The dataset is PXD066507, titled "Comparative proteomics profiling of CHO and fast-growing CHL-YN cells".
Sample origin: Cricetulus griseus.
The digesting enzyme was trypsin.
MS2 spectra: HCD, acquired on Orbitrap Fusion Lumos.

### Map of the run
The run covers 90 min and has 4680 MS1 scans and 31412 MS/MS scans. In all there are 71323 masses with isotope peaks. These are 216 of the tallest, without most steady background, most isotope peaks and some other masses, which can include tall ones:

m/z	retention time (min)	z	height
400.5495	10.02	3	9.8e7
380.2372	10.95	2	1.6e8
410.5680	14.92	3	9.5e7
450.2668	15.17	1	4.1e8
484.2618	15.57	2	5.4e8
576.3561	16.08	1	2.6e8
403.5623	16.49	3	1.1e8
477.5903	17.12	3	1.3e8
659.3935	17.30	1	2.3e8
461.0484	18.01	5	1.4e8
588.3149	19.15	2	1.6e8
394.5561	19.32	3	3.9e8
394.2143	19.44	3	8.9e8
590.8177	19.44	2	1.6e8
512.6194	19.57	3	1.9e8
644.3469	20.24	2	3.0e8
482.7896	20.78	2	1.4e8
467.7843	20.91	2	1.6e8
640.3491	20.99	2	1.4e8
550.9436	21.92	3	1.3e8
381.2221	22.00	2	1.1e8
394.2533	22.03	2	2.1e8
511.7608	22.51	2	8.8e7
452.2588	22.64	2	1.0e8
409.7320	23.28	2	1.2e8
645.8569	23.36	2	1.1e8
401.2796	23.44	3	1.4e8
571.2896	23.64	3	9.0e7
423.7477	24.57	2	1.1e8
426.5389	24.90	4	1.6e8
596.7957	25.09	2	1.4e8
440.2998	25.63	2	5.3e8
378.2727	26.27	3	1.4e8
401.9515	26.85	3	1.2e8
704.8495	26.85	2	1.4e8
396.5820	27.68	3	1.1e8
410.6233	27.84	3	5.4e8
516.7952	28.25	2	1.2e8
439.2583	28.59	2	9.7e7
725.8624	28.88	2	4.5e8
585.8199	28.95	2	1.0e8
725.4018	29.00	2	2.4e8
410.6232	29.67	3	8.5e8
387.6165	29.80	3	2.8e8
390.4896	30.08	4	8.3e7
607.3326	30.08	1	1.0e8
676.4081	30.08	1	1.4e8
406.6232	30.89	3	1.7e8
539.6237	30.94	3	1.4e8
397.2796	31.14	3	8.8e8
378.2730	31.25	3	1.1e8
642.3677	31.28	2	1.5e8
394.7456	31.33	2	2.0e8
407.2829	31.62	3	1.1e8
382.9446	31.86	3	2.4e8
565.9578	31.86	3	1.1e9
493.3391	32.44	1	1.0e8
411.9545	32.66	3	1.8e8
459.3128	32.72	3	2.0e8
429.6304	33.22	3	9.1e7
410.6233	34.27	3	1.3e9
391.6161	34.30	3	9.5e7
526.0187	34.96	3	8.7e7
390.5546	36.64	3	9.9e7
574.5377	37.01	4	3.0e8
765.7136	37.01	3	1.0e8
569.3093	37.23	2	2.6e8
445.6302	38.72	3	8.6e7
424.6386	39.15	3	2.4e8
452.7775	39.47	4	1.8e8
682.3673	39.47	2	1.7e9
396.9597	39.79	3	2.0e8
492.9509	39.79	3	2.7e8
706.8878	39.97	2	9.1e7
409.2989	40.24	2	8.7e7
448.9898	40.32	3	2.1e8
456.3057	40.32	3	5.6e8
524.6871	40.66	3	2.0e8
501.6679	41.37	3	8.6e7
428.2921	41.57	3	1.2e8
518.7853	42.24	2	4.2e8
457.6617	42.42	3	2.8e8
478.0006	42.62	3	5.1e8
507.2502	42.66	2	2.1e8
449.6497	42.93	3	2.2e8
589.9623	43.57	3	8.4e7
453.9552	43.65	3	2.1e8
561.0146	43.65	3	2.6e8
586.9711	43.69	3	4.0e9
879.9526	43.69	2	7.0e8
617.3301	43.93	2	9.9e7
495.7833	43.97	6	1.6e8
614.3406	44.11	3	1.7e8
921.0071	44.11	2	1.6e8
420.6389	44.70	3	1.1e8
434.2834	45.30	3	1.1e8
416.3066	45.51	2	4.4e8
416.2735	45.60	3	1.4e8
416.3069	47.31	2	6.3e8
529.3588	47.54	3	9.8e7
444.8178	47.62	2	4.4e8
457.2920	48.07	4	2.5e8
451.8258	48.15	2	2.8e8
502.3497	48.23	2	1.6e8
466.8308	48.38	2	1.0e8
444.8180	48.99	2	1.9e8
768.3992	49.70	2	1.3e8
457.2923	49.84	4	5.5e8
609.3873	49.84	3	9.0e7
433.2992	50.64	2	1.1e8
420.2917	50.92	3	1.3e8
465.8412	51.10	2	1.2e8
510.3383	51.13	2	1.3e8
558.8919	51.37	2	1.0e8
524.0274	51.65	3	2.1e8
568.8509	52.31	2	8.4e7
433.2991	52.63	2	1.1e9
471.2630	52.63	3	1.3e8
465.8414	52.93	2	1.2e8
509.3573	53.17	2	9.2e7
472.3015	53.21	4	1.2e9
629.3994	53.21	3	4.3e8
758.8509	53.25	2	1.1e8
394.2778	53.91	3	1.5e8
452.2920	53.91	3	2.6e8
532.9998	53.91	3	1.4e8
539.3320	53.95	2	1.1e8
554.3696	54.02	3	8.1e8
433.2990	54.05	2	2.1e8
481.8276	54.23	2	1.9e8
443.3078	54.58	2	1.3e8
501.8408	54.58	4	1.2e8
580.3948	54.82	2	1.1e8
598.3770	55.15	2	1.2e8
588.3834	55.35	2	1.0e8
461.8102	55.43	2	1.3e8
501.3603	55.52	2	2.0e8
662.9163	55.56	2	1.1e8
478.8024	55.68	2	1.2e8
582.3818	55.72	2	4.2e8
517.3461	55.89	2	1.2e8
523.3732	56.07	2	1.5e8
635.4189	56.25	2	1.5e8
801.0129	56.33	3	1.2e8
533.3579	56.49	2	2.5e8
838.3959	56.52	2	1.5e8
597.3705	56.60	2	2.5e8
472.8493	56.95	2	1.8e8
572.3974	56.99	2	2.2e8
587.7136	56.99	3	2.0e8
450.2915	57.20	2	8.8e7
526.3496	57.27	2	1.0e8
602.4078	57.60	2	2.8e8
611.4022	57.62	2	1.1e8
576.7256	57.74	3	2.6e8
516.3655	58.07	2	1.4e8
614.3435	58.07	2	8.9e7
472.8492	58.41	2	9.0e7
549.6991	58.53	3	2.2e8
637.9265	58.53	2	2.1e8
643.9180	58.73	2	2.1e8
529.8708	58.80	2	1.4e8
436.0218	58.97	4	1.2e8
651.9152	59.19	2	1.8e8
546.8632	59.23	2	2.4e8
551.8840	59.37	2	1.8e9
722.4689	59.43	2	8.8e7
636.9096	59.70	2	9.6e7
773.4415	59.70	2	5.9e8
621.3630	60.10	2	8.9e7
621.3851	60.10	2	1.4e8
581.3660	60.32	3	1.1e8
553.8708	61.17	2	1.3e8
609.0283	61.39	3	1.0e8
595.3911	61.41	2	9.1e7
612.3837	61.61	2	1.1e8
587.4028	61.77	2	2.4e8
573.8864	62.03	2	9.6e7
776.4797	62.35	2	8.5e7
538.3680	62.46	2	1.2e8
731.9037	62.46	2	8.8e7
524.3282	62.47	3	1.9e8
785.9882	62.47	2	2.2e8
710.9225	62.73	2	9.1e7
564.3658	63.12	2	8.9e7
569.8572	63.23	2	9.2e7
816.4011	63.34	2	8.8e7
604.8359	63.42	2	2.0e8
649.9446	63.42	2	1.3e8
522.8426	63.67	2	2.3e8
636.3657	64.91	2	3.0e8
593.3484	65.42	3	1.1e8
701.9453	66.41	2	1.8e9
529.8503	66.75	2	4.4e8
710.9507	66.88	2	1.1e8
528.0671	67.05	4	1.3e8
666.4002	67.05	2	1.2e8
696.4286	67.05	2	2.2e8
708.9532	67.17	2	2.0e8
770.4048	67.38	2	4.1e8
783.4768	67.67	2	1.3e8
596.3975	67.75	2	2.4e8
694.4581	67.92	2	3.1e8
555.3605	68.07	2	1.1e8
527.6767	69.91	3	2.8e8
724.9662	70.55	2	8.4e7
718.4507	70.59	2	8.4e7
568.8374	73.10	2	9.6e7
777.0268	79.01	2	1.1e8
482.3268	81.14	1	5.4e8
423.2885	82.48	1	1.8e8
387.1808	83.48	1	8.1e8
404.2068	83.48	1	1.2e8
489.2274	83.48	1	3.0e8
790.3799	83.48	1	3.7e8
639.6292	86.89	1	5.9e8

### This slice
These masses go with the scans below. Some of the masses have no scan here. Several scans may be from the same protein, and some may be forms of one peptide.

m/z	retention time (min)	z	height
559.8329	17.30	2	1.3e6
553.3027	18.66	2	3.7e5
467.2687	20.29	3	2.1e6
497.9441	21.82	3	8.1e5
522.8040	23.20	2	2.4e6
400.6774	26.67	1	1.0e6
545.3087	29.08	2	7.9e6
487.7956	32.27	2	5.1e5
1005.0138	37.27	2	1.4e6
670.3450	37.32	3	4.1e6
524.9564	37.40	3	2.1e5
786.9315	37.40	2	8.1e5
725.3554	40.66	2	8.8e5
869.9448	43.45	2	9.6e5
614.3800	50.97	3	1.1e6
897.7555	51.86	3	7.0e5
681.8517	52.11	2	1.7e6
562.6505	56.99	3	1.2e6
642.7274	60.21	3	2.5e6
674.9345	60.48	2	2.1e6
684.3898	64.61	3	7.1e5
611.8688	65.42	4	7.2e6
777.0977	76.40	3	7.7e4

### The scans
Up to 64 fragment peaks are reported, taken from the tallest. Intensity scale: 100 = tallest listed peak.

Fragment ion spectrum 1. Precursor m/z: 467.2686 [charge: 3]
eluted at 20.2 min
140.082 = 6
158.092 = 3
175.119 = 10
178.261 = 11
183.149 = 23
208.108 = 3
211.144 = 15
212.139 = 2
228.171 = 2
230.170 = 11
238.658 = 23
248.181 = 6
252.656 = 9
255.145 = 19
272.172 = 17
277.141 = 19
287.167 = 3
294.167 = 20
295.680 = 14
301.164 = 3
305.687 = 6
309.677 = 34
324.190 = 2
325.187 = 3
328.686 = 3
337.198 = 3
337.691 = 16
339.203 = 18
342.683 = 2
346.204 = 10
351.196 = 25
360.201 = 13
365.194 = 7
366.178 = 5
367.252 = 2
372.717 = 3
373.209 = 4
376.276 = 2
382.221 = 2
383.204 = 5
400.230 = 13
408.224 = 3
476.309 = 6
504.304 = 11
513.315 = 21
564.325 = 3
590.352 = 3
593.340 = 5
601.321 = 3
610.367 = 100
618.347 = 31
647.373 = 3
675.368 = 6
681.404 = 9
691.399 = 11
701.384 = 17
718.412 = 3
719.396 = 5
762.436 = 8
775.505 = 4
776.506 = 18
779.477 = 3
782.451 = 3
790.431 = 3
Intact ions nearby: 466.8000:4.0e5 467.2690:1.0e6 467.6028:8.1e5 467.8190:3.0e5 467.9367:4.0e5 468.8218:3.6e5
Ranked matches:
* HRPLNTAPIQPR [very strong]
Explained peaks: 175.12 (y1), 272.17 (y2), 400.23 (y3), 513.32 (y4), 610.37 (y5), 305.69 (y5 2+), 681.40 (y6), 782.45 (y7), 337.20 (y9 3+), 294.17 (b2), 504.30 (b4), 252.66 (b4 2+), 618.35 (b5), 309.68 (b5 2+), 719.40 (b6), 360.20 (b6 2+), 790.43 (b7), 158.09 (y1-NH3), 255.15 (y2-NH3), 382.22 (y3-H2O), 383.20 (y3-NH3), 593.34 (y5-NH3), 277.14 (b2-NH3), 373.21 (b3-H2O), 601.32 (b5-NH3), 301.16 (b5-NH3 2+), 701.38 (b6-H2O), 351.20 (b6-H2O 2+), 476.31 (a4), 590.35 (a5), 691.40 (a6), 762.44 (a7), 183.15 (PL-CO internal), 211.14 (PL internal), 325.19 (PLN internal), 339.20 (PIQ internal)

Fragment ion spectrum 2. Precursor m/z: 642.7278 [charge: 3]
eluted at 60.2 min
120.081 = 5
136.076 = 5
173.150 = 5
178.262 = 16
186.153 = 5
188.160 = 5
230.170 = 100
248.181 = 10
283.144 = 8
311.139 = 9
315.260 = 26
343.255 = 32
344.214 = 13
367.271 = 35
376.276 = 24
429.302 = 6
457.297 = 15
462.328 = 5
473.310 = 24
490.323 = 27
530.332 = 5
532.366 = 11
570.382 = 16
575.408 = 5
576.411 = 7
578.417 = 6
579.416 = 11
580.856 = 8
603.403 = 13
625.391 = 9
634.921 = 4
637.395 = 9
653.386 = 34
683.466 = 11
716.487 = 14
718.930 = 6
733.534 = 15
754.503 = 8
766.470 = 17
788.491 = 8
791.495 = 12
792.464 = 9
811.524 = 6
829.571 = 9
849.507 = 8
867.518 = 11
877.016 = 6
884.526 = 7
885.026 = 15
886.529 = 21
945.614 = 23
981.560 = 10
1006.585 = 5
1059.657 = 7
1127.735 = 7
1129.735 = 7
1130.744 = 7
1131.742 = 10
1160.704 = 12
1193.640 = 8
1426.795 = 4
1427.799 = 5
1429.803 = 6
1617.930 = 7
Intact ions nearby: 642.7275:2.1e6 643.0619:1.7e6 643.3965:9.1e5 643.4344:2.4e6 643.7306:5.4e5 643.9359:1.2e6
Ranked matches:
* [TMT6plex]-IFYITNPDK[TMT6plex]K[TMT6plex] [very strong]
Explained peaks: 376.28 (y1), 733.53 (y2), 367.27 (y2 2+), 945.61 (y4), 473.31 (y4 2+), 1059.66 (y5), 530.33 (y5 2+), 1160.70 (y6), 580.86 (y6 2+), 637.40 (y7 2+), 718.93 (y8 2+), 792.46 (y9 2+), 343.26 (b1), 490.32 (b2), 653.39 (b3), 766.47 (b4), 867.52 (b5), 981.56 (b6), 1193.64 (b8), 849.51 (b5-H2O), 315.26 (a1), 462.33 (a2), 625.39 (a3), 283.14 (FY-CO internal), 311.14 (FY internal), 120.08 (Imm-F), 136.08 (Imm-Y), 230.17 (tag ion)
Another precursor seems to contribute: [TMT6plex]-NLILAGVK[TMT6plex], charge 2, m/z 643.43; its peaks: 457.30 (b2), 532.37 (y3), 570.38 (b3), 603.40 (y4), 683.47 (b4), 716.49 (y5), 754.50 (b5), 811.52 (b6), 829.57 (y6)

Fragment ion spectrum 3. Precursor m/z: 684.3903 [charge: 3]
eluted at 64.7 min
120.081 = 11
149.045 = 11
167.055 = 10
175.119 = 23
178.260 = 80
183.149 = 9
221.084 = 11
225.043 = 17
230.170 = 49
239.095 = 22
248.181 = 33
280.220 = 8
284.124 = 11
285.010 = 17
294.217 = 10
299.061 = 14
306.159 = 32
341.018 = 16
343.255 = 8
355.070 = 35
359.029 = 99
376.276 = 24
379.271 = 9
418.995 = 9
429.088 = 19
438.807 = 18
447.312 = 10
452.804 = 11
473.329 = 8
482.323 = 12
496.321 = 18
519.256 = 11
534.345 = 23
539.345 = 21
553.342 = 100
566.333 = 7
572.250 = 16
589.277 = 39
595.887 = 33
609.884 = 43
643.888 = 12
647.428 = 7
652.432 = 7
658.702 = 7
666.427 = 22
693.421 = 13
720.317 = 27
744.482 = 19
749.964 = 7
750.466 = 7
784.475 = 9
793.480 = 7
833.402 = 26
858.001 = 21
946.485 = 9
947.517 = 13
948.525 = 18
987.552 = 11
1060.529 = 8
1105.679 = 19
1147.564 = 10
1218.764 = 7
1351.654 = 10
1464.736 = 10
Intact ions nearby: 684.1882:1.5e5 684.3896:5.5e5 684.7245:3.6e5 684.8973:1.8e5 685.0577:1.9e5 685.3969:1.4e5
Ranked matches:
* [TMT6plex]-K[TMT6plex]LGFSNIIMPGEMR [very strong]
Explained peaks: 175.12 (y1), 306.16 (y2), 589.28 (y5), 720.32 (y6), 833.40 (y7), 946.49 (y8), 1060.53 (y9), 1147.56 (y10), 1351.65 (y12), 1464.74 (y13), 294.22 (b1 2+), 379.27 (b3 2+), 452.80 (b4 2+), 496.32 (b5 2+), 1105.68 (b6), 553.34 (b6 2+), 1218.76 (b7), 609.88 (b7 2+), 666.43 (b8 2+), 572.25 (y5-NH3), 284.12 (PGE internal), 120.08 (Imm-F), 230.17 (tag ion)

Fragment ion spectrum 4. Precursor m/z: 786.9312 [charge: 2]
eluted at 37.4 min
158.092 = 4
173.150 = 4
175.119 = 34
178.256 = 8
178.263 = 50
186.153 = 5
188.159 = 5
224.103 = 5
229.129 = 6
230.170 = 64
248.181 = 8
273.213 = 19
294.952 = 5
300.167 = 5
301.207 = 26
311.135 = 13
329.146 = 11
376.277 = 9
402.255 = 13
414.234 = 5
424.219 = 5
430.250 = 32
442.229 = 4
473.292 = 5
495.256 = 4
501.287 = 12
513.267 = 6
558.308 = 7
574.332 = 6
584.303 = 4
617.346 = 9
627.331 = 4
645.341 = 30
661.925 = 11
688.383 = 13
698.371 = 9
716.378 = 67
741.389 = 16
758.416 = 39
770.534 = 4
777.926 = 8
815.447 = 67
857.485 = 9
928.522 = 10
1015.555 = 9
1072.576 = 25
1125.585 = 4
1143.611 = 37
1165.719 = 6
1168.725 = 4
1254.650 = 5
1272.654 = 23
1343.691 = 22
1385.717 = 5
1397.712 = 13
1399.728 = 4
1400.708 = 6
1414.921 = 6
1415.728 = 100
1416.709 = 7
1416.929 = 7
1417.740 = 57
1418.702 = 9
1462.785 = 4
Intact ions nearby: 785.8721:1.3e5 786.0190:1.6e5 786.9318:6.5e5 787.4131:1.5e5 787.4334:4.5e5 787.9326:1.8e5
Ranked matches:
* [TMT6plex]-AEAGSAVPSGSLAAR [very strong]
Explained peaks: 175.12 (y1), 574.33 (y6), 758.42 (y8), 857.49 (y9), 928.52 (y10), 1015.56 (y11), 1072.58 (y12), 1143.61 (y13), 1272.65 (y14), 301.21 (b1), 430.25 (b2), 501.29 (b3), 558.31 (b4), 645.34 (b5), 716.38 (b6), 815.45 (b7), 158.09 (y1-NH3), 229.13 (y2-NH3), 300.17 (y3-NH3), 741.39 (y8-NH3), 1254.65 (y14-H2O), 627.33 (b5-H2O), 698.37 (b6-H2O), 1125.59 (b11-H2O), 273.21 (a1), 402.26 (a2), 473.29 (a3), 617.35 (a5), 688.38 (a6), 777.93 (precursor-H2O 2+), 329.15 (PSGS internal), 442.23 (PSGSL internal), 513.27 (PSGSLA internal), 230.17 (tag ion)

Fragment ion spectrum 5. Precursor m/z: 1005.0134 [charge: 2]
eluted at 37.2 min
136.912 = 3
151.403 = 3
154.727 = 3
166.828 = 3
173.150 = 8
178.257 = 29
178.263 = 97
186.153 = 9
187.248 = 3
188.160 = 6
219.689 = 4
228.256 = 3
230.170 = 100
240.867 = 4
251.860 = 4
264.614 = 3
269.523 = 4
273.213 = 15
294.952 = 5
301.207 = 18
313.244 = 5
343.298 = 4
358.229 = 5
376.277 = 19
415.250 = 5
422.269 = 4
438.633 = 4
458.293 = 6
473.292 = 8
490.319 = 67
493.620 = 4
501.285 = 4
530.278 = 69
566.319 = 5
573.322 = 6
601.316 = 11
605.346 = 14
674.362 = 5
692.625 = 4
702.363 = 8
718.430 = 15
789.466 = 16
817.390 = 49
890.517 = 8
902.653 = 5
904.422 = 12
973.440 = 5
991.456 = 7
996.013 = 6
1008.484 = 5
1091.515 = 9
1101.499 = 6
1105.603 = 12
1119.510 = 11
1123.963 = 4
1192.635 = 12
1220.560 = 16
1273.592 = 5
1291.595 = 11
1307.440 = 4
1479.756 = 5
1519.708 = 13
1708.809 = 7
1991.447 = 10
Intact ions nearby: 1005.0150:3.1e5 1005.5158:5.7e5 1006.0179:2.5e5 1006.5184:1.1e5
Ranked matches:
* [TMT6plex]-AGGDATDSSQTALDNK[TMT6plex] [very strong]
Explained peaks: 376.28 (y1), 490.32 (y2), 605.35 (y3), 718.43 (y4), 789.47 (y5), 890.52 (y6), 1105.60 (y8), 1192.64 (y9), 1479.76 (y12), 1708.81 (y15), 301.21 (b1), 358.23 (b2), 415.25 (b3), 530.28 (b4), 601.32 (b5), 702.36 (b6), 817.39 (b7), 904.42 (b8), 991.46 (b9), 1119.51 (b10), 1220.56 (b11), 1291.60 (b12), 1519.71 (b14), 473.29 (y2-NH3), 973.44 (b9-H2O), 1101.50 (b10-H2O), 1273.59 (b12-H2O), 273.21 (a1), 573.32 (a5), 1091.52 (a10), 996.01 (precursor-H2O 2+), 230.17 (tag ion)

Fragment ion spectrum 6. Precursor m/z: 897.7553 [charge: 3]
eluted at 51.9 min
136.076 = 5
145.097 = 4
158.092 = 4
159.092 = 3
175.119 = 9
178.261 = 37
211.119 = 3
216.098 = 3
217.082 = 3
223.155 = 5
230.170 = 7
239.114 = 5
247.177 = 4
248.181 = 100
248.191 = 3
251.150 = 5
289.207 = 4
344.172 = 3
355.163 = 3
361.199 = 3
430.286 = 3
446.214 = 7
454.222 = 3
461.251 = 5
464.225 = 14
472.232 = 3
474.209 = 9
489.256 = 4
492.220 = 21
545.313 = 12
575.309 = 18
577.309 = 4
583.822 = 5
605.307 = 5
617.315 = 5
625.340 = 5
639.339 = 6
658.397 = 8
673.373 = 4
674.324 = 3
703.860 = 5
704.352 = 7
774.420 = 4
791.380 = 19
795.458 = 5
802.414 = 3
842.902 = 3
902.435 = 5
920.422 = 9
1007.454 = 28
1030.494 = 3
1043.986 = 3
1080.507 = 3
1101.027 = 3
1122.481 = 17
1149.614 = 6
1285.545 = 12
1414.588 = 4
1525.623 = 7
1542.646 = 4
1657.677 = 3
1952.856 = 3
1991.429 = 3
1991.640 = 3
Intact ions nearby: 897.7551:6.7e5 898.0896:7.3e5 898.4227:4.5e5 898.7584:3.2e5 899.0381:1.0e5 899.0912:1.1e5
Ranked matches:
* [TMT6plex]-Q[Ammonia-loss]AATHISLDQEYDSESSQQWR [moderate]
Explained peaks: 175.12 (y1), 361.20 (y2), 489.26 (y3), 617.32 (y4), 704.35 (y5), 791.38 (y6), 920.42 (y7), 1007.45 (y8), 1122.48 (y9), 1285.55 (y10), 1414.59 (y11), 1542.65 (y12), 1657.68 (y13), 461.25 (b7 2+), 1149.61 (b9), 575.31 (b9 2+), 639.34 (b10 2+), 703.86 (b11 2+), 842.90 (b13 2+), 158.09 (y1-NH3), 344.17 (y2-NH3), 472.23 (y3-NH3), 1525.62 (y12-NH3), 1952.86 (y16-H2O), 136.08 (Imm-Y), 159.09 (Imm-W), 230.17 (tag ion)

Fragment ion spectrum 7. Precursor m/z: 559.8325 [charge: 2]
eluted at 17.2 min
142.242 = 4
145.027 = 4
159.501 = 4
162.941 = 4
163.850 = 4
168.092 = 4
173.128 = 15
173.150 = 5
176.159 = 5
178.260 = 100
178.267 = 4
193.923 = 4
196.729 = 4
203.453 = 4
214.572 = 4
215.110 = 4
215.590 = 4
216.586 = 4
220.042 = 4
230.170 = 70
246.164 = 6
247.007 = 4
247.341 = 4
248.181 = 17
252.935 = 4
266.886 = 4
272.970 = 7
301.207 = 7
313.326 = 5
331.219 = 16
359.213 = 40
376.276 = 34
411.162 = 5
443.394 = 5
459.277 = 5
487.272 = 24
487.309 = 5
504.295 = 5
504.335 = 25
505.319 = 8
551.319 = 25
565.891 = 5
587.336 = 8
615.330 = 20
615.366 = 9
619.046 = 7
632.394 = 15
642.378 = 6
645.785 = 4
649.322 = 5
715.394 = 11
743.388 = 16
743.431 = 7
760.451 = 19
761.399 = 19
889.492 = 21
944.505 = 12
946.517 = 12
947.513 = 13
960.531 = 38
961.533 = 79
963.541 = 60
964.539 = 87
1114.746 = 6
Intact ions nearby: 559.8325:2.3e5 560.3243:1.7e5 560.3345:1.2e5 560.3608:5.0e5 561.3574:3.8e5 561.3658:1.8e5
Ranked matches: none found

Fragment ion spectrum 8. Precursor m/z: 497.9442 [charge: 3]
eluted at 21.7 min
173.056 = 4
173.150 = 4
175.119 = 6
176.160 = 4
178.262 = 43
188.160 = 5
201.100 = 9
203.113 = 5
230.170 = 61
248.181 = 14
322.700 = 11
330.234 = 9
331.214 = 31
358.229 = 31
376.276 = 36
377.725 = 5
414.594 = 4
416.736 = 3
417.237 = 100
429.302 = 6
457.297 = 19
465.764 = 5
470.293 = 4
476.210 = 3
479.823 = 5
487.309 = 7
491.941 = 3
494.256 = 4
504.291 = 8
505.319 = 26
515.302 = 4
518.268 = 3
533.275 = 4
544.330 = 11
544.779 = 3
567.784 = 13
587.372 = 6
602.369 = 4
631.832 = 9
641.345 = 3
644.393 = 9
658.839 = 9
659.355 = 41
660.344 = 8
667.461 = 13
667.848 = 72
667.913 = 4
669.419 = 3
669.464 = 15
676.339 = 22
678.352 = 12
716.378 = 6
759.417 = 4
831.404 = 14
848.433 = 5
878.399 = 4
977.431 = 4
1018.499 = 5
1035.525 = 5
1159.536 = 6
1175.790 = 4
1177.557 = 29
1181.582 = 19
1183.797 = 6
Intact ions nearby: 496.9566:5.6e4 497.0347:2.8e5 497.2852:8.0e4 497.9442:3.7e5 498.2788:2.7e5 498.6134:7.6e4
Ranked matches:
* [TMT6plex]-QVSDGDREK[TMT6plex] [very strong]
Explained peaks: 376.28 (y1), 505.32 (y2), 331.21 (y3 2+), 417.24 (y5 2+), 1035.53 (y7), 518.27 (y7 2+), 358.23 (b1), 457.30 (b2), 544.33 (b3), 659.36 (b4), 716.38 (b5), 831.40 (b6), 494.26 (b7 2+), 487.31 (y2-H2O), 644.39 (y3-NH3), 322.70 (y3-NH3 2+), 759.42 (y4-NH3), 1018.50 (y7-NH3), 641.35 (b4-H2O), 330.23 (a1), 429.30 (a2), 491.94 (precursor-H2O 3+), 173.06 (DG internal), 230.17 (tag ion)

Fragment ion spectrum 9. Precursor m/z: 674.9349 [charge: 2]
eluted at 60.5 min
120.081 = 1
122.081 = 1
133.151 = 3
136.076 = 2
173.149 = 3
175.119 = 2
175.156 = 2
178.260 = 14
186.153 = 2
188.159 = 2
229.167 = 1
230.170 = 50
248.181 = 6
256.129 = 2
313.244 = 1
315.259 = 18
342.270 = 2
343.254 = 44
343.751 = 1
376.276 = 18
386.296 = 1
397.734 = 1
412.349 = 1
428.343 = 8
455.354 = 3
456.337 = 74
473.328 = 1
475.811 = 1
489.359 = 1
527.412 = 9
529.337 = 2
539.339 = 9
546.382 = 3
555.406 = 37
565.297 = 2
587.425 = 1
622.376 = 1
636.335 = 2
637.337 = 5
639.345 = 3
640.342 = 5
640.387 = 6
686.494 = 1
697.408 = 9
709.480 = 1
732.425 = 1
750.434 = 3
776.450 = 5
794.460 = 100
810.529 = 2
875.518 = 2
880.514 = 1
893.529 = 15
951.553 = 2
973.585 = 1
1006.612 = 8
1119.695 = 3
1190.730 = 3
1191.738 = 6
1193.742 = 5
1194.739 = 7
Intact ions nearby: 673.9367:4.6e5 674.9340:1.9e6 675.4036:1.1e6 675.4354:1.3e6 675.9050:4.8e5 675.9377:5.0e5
Ranked matches:
* [TMT6plex]-LLVPGTYK[TMT6plex] [very strong]
Explained peaks: 376.28 (y1), 539.34 (y2), 640.39 (y3), 697.41 (y4), 794.46 (y5), 397.73 (y5 2+), 893.53 (y6), 1006.61 (y7), 343.25 (b1), 456.34 (b2), 555.41 (b3), 709.48 (b5), 810.53 (b6), 973.59 (b7), 622.38 (y3-H2O), 776.45 (y5-H2O), 875.52 (y6-H2O), 315.26 (a1), 428.34 (a2), 527.41 (a3), 256.13 (PGT internal), 136.08 (Imm-Y), 230.17 (tag ion)

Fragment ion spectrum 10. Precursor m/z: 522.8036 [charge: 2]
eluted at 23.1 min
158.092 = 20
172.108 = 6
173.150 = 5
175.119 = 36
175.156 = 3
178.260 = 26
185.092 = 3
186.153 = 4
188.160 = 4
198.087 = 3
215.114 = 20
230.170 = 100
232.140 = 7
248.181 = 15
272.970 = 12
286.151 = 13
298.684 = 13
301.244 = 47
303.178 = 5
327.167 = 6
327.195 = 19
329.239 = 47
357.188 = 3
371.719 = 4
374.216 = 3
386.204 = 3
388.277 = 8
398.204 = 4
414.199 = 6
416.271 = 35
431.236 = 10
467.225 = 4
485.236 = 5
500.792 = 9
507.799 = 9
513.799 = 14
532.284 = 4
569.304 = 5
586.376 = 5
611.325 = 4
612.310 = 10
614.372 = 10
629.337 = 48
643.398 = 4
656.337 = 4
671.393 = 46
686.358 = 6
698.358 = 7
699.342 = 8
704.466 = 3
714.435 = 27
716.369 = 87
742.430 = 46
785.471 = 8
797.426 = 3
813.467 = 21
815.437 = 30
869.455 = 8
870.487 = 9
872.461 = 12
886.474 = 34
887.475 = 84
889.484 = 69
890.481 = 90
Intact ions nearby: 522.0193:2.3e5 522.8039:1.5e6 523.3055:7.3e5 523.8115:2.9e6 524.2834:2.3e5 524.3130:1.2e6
Ranked matches:
* [TMT6plex]-VSPTGAAGR [very strong]
Explained peaks: 175.12 (y1), 232.14 (y2), 303.18 (y3), 374.22 (y4), 431.24 (y5), 532.28 (y6), 629.34 (y7), 716.37 (y8), 329.24 (b1), 416.27 (b2), 614.37 (b4), 671.39 (b5), 742.43 (b6), 813.47 (b7), 870.49 (b8), 158.09 (y1-NH3), 215.11 (y2-NH3), 286.15 (y3-NH3), 357.19 (y4-NH3), 611.33 (y7-H2O), 612.31 (y7-NH3), 698.36 (y8-H2O), 699.34 (y8-NH3), 301.24 (a1), 388.28 (a2), 586.38 (a4), 643.40 (a5), 714.44 (a6), 785.47 (a7), 513.80 (precursor-H2O 2+), 185.09 (SP internal), 327.17 (PTGA internal), 398.20 (PTGAA internal), 230.17 (tag ion)

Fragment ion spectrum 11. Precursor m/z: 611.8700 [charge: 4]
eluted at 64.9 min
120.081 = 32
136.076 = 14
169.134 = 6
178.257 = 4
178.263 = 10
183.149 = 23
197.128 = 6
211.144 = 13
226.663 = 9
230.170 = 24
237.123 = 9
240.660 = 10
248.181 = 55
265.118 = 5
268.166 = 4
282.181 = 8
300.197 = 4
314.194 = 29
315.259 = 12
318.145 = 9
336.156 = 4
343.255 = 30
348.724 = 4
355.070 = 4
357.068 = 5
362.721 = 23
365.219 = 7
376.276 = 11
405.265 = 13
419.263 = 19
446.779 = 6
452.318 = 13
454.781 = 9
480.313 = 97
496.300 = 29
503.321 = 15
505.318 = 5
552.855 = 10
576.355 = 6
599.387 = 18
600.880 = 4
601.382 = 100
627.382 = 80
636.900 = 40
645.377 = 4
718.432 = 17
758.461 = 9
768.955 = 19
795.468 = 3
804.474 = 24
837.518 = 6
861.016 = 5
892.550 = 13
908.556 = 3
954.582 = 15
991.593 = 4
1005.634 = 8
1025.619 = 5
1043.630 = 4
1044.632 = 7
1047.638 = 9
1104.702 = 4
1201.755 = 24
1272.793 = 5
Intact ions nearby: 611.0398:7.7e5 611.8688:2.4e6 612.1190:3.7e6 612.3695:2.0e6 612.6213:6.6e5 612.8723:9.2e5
Ranked matches:
* [TMT6plex]-LHFIPALIGPFLEVTLIPQP [very weak]
Explained peaks: 343.26 (b1), 480.31 (b2), 240.66 (b2 2+), 627.38 (b3), 314.19 (b3 2+), 837.52 (b5), 419.26 (b5 2+), 908.56 (b6), 454.78 (b6 2+), 718.43 (b11 2+), 1043.63 (b17-H2O 2+), 315.26 (a1), 452.32 (a2), 599.39 (a3), 268.17 (IGP internal), 282.18 (IPA internal), 120.08 (Imm-F), 230.17 (tag ion)

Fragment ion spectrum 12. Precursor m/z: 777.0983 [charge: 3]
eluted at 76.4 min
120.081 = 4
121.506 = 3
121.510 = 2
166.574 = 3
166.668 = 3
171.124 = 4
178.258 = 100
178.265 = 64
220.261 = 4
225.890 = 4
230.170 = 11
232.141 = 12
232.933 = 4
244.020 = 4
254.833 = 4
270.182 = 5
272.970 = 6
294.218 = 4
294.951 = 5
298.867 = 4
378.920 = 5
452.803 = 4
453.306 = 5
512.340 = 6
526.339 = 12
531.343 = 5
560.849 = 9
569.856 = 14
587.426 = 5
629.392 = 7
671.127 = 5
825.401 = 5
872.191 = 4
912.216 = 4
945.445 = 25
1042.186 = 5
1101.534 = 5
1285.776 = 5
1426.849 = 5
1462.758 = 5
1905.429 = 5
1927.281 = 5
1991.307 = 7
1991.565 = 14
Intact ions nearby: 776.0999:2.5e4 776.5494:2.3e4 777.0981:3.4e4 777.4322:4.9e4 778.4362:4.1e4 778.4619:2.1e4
Ranked matches:
* [TMT6plex]-K[TMT6plex]LFGFSFVPLMQEDGR [strong]
Explained peaks: 232.14 (y2), 945.45 (y8), 587.43 (b1), 294.22 (b1 2+), 452.80 (b4 2+), 526.34 (b5 2+), 569.86 (b6 2+), 1285.78 (b7), 560.85 (b6-H2O 2+), 120.08 (Imm-F), 230.17 (tag ion)

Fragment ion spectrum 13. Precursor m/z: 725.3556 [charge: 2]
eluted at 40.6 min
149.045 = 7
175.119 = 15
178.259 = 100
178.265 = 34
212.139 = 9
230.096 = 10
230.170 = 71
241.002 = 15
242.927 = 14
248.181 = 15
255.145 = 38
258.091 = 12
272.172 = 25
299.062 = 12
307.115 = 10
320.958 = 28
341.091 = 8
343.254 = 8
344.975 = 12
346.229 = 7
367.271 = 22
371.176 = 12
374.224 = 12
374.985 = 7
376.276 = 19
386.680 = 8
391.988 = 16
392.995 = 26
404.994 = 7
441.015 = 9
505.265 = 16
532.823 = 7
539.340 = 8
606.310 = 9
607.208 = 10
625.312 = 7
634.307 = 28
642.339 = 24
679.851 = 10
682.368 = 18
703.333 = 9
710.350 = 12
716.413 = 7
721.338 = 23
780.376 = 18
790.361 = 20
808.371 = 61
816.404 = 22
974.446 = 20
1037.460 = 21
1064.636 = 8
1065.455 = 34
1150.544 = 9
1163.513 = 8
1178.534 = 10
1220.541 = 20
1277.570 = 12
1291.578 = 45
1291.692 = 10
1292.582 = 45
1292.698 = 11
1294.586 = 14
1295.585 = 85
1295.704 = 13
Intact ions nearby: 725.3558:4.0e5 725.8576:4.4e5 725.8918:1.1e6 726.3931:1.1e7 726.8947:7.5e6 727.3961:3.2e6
Ranked matches:
* [TMT6plex]-GSMESSPC[Carbamidomethyl]LPR [very strong]
Explained peaks: 175.12 (y1), 272.17 (y2), 642.34 (y5), 816.40 (y7), 1163.51 (y10), 374.22 (b2), 505.27 (b3), 634.31 (b4), 721.34 (b5), 808.37 (b6), 1065.46 (b8), 1178.53 (b9), 255.15 (y2-NH3), 625.31 (y5-NH3), 703.33 (b5-H2O), 790.36 (b6-H2O), 346.23 (a2), 606.31 (a4), 780.38 (a6), 1037.46 (a8), 1150.54 (a9), 371.18 (PC[Carbamidomethyl]L internal), 230.17 (tag ion)

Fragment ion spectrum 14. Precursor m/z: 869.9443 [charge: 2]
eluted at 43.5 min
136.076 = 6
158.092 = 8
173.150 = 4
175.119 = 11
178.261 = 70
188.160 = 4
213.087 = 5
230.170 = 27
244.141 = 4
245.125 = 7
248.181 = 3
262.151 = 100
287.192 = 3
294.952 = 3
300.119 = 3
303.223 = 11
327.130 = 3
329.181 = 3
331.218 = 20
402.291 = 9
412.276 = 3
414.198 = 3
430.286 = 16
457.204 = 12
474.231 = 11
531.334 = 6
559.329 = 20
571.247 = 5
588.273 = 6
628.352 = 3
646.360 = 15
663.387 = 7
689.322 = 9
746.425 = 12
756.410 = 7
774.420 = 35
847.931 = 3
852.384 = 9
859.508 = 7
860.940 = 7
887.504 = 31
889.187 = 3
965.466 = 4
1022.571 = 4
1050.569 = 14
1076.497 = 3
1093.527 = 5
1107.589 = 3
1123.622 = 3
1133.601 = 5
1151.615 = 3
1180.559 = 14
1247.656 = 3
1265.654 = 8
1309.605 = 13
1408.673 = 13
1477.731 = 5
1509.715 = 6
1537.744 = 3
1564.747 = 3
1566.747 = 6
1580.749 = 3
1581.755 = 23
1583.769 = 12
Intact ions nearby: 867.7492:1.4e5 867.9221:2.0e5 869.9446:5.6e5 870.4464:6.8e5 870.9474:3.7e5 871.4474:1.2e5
Ranked matches:
* [TMT6plex]-TVESQLYTNPDSR [very strong]
Explained peaks: 175.12 (y1), 262.15 (y2), 474.23 (y4), 588.27 (y5), 689.32 (y6), 852.38 (y7), 965.47 (y8), 1093.53 (y9), 1180.56 (y10), 1309.61 (y11), 1408.67 (y12), 331.22 (b1), 430.29 (b2), 559.33 (b3), 646.36 (b4), 774.42 (b5), 887.50 (b6), 1050.57 (b7), 1151.62 (b8), 1265.65 (b9), 1477.73 (b11), 158.09 (y1-NH3), 244.14 (y2-H2O), 245.13 (y2-NH3), 457.20 (y4-NH3), 571.25 (y5-NH3), 1076.50 (y9-NH3), 412.28 (b2-H2O), 628.35 (b4-H2O), 756.41 (b5-H2O), 1133.60 (b8-H2O), 1247.66 (b9-H2O), 303.22 (a1), 402.29 (a2), 531.33 (a3), 746.43 (a5), 859.51 (a6), 1022.57 (a7), 1123.62 (a8), 860.94 (precursor-H2O 2+), 213.09 (PD internal), 300.12 (PDS internal), 327.13 (NPD internal), 329.18 (SQL internal), 136.08 (Imm-Y), 230.17 (tag ion)

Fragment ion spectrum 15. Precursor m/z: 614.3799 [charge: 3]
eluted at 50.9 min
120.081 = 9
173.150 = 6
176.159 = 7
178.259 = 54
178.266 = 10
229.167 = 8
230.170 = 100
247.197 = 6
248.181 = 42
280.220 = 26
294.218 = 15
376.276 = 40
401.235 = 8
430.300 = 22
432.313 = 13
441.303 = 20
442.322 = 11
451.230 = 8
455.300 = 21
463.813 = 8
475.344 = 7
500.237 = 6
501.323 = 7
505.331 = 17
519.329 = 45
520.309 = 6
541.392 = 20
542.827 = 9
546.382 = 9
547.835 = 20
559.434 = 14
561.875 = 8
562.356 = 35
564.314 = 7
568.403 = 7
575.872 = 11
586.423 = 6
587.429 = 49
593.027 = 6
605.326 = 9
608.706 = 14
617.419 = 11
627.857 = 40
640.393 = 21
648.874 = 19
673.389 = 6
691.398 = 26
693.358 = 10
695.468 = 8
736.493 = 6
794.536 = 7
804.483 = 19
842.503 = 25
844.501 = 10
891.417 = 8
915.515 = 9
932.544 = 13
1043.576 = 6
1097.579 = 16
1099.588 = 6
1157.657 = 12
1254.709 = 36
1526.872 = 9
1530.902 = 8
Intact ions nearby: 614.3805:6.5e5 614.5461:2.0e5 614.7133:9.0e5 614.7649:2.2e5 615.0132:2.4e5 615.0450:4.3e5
Ranked matches:
* [TMT6plex]-K[TMT6plex]PPQQLEWK[TMT6plex] [very strong]
Explained peaks: 376.28 (y1), 562.36 (y2), 691.40 (y3), 804.48 (y4), 932.54 (y5), 1157.66 (y7), 1254.71 (y8), 627.86 (y8 2+), 587.43 (b1), 294.22 (b1 2+), 455.30 (b4 2+), 519.33 (b5 2+), 575.87 (b6 2+), 640.39 (b7 2+), 673.39 (y3-H2O), 915.52 (y5-NH3), 1043.58 (y6-NH3), 559.43 (a1), 608.71 (precursor-NH3 3+), 451.23 (PPQQ internal), 564.31 (PPQQL internal), 693.36 (PPQQLE internal), 230.17 (tag ion)

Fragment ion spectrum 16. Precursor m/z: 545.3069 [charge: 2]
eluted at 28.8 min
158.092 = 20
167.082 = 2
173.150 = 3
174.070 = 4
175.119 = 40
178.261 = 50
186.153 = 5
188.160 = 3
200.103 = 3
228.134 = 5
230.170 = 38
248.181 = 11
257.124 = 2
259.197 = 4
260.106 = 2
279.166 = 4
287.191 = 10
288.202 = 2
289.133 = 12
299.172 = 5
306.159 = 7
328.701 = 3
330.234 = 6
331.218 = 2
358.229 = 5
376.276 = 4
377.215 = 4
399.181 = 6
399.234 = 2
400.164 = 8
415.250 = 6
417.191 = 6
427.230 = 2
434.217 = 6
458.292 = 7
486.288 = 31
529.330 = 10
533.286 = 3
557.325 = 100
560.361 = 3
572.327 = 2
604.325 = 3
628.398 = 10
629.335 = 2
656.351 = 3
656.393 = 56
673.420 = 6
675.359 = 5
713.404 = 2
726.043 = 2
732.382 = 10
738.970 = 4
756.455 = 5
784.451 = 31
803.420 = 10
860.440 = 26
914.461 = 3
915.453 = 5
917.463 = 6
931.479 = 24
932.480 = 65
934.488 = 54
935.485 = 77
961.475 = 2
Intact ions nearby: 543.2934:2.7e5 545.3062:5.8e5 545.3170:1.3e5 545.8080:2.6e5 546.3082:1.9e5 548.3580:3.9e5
Ranked matches:
* [TMT6plex]-GAGAAVQMR [very strong]
Explained peaks: 175.12 (y1), 306.16 (y2), 434.22 (y3), 533.29 (y4), 604.33 (y5), 675.36 (y6), 732.38 (y7), 803.42 (y8), 287.19 (b1), 358.23 (b2), 415.25 (b3), 486.29 (b4), 557.33 (b5), 656.39 (b6), 784.45 (b7), 158.09 (y1-NH3), 289.13 (y2-NH3), 417.19 (y3-NH3), 259.20 (a1), 330.23 (a2), 458.29 (a4), 529.33 (a5), 628.40 (a6), 756.46 (a7), 200.10 (AGA internal), 228.13 (VQ internal), 260.11 (QM internal), 299.17 (AVQ internal), 230.17 (tag ion)

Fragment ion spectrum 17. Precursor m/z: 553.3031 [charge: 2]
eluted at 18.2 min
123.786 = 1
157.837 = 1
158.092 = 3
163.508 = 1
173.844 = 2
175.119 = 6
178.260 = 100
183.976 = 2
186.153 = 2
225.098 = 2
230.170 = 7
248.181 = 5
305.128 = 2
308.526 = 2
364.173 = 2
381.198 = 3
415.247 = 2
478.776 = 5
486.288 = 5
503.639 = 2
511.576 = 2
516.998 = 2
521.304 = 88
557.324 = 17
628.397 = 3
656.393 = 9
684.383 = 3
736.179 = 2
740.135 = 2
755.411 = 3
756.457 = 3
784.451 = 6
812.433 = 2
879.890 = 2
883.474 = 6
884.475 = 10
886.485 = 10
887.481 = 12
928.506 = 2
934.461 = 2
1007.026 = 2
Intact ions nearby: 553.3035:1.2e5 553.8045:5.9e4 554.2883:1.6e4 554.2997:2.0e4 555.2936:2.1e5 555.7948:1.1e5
Compared with scan 16, the neutral mass is about 15.99 Da heavier. Shared peaks include scan 16's b3, b4, b5, b6, b7 and y1.
Ranked matches:
* [TMT6plex]-GAGAAVQM[Oxidation]R [strong]
Explained peaks: 175.12 (y1), 415.25 (b3), 486.29 (b4), 557.32 (b5), 656.39 (b6), 784.45 (b7), 158.09 (y1-NH3), 305.13 (y2-NH3), 684.38 (y7-CH4SO), 755.41 (y8-CH4SO), 628.40 (a6), 756.46 (a7), 521.30 (precursor-CH4SO 2+), 230.17 (tag ion)

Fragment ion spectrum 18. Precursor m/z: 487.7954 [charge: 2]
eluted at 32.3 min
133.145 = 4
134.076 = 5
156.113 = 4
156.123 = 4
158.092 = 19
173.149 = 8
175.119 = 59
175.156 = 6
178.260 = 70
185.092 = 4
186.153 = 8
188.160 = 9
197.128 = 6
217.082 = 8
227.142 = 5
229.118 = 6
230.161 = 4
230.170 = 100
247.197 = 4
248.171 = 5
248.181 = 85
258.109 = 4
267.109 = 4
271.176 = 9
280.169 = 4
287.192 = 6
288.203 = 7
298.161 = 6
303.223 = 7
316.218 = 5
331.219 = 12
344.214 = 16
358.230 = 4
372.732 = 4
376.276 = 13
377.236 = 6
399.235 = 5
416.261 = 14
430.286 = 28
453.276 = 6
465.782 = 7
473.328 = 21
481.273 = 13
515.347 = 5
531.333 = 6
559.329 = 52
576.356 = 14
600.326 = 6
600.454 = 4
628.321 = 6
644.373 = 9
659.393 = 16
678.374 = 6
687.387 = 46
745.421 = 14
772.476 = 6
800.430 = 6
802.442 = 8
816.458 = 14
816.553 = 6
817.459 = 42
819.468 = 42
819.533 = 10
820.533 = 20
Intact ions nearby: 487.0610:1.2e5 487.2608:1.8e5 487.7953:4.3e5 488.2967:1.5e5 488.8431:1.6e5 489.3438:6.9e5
Ranked matches:
* [TMT6plex]-TVDAAIR [very weak]
* [TMT6plex]-EVTGALR [very weak]
Another sequence also explains some of the peaks.
Explained peaks (best match): 175.12 (y1), 288.20 (y2), 644.37 (y6), 331.22 (b1), 430.29 (b2), 687.39 (b5), 158.09 (y1-NH3), 271.18 (y2-NH3), 303.22 (a1), 659.39 (a5), 258.11 (DAA internal), 230.17 (tag ion)

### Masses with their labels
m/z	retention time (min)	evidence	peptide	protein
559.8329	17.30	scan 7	unknown	-
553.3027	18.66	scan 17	[TMT6plex]-GAGAAVQM[Oxidation]R	Scrib
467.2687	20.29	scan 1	HRPLNTAPIQPR	Ager
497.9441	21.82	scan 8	[TMT6plex]-QVSDGDREK[TMT6plex]	Jcad
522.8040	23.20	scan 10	[TMT6plex]-VSPTGAAGR	Scrib
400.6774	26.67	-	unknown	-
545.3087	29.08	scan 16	[TMT6plex]-GAGAAVQMR	Scrib
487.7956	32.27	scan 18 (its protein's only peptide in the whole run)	[TMT6plex]-TVDAAIR (only a guess)	Robo2, if the peptide is right (rests on one peptide)
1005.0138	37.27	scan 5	[TMT6plex]-AGGDATDSSQTALDNK[TMT6plex]	Clasp2
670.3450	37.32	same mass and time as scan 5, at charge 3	[TMT6plex]-AGGDATDSSQTALDNK[TMT6plex]	Clasp2
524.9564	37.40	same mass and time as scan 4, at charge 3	[TMT6plex]-AEAGSAVPSGSLAAR	Jcad
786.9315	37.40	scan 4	[TMT6plex]-AEAGSAVPSGSLAAR	Jcad
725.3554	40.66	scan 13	[TMT6plex]-GSMESSPC[Carbamidomethyl]LPR	Rho guanine nucleotide exchange factor 40 (A0A061IP88)
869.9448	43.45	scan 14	[TMT6plex]-TVESQLYTNPDSR	Dedicator of cytokinesis protein 4 (A0A8C2N3E3)
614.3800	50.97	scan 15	[TMT6plex]-K[TMT6plex]PPQQLEWK[TMT6plex]	Ager
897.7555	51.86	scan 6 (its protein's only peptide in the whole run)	[TMT6plex]-Q[Ammonia-loss]AATHISLDQEYDSESSQQWR (uncertain)	Trappc8, if the peptide is right (rests on one peptide)
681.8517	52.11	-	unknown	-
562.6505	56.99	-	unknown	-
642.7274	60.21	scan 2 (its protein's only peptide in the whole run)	[TMT6plex]-IFYITNPDK[TMT6plex]K[TMT6plex]	Lactb2 (rests on one peptide)
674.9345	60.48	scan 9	[TMT6plex]-LLVPGTYK[TMT6plex]	Carboxypeptidase D (A0A8C2QK35)
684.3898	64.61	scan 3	[TMT6plex]-K[TMT6plex]LGFSNIIMPGEMR	Dedicator of cytokinesis protein 4 (A0A8C2N3E3)
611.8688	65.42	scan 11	[TMT6plex]-LHFIPALIGPFLEVTLIPQP (only a guess)	Dedicator of cytokinesis protein 4 (A0A8C2N3E3), if the peptide is right
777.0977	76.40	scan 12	[TMT6plex]-K[TMT6plex]LFGFSFVPLMQEDGR	Dedicator of cytokinesis protein 4 (A0A8C2N3E3)

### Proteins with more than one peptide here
- Scans 1 and 15: 2 peptides of Advanced glycosylation end product-specific receptor (Ager, A0A098KXA7). These scans cover residues 45-53 and 217-228 of its 404 residues.
- Scans 3, 12 and 14: 3 peptides of Dedicator of cytokinesis protein 4 (A0A8C2N3E3). These scans cover residues 388-401, 501-516 and 815-827 of its 1980 residues. Scan 11 may belong here too.
- Scans 4 and 8: 2 peptides of Junctional protein associated with coronary artery disease (Jcad, A0A9J7GWU3). These scans cover residues 193-201 and 383-397 of its 1316 residues.
- Scans 10, 16 and 17: 2 peptides of Protein scribble homolog (Scrib, A0A9J7FGR0). These scans cover residues 787-795 and 1123-1131 of its 1663 residues.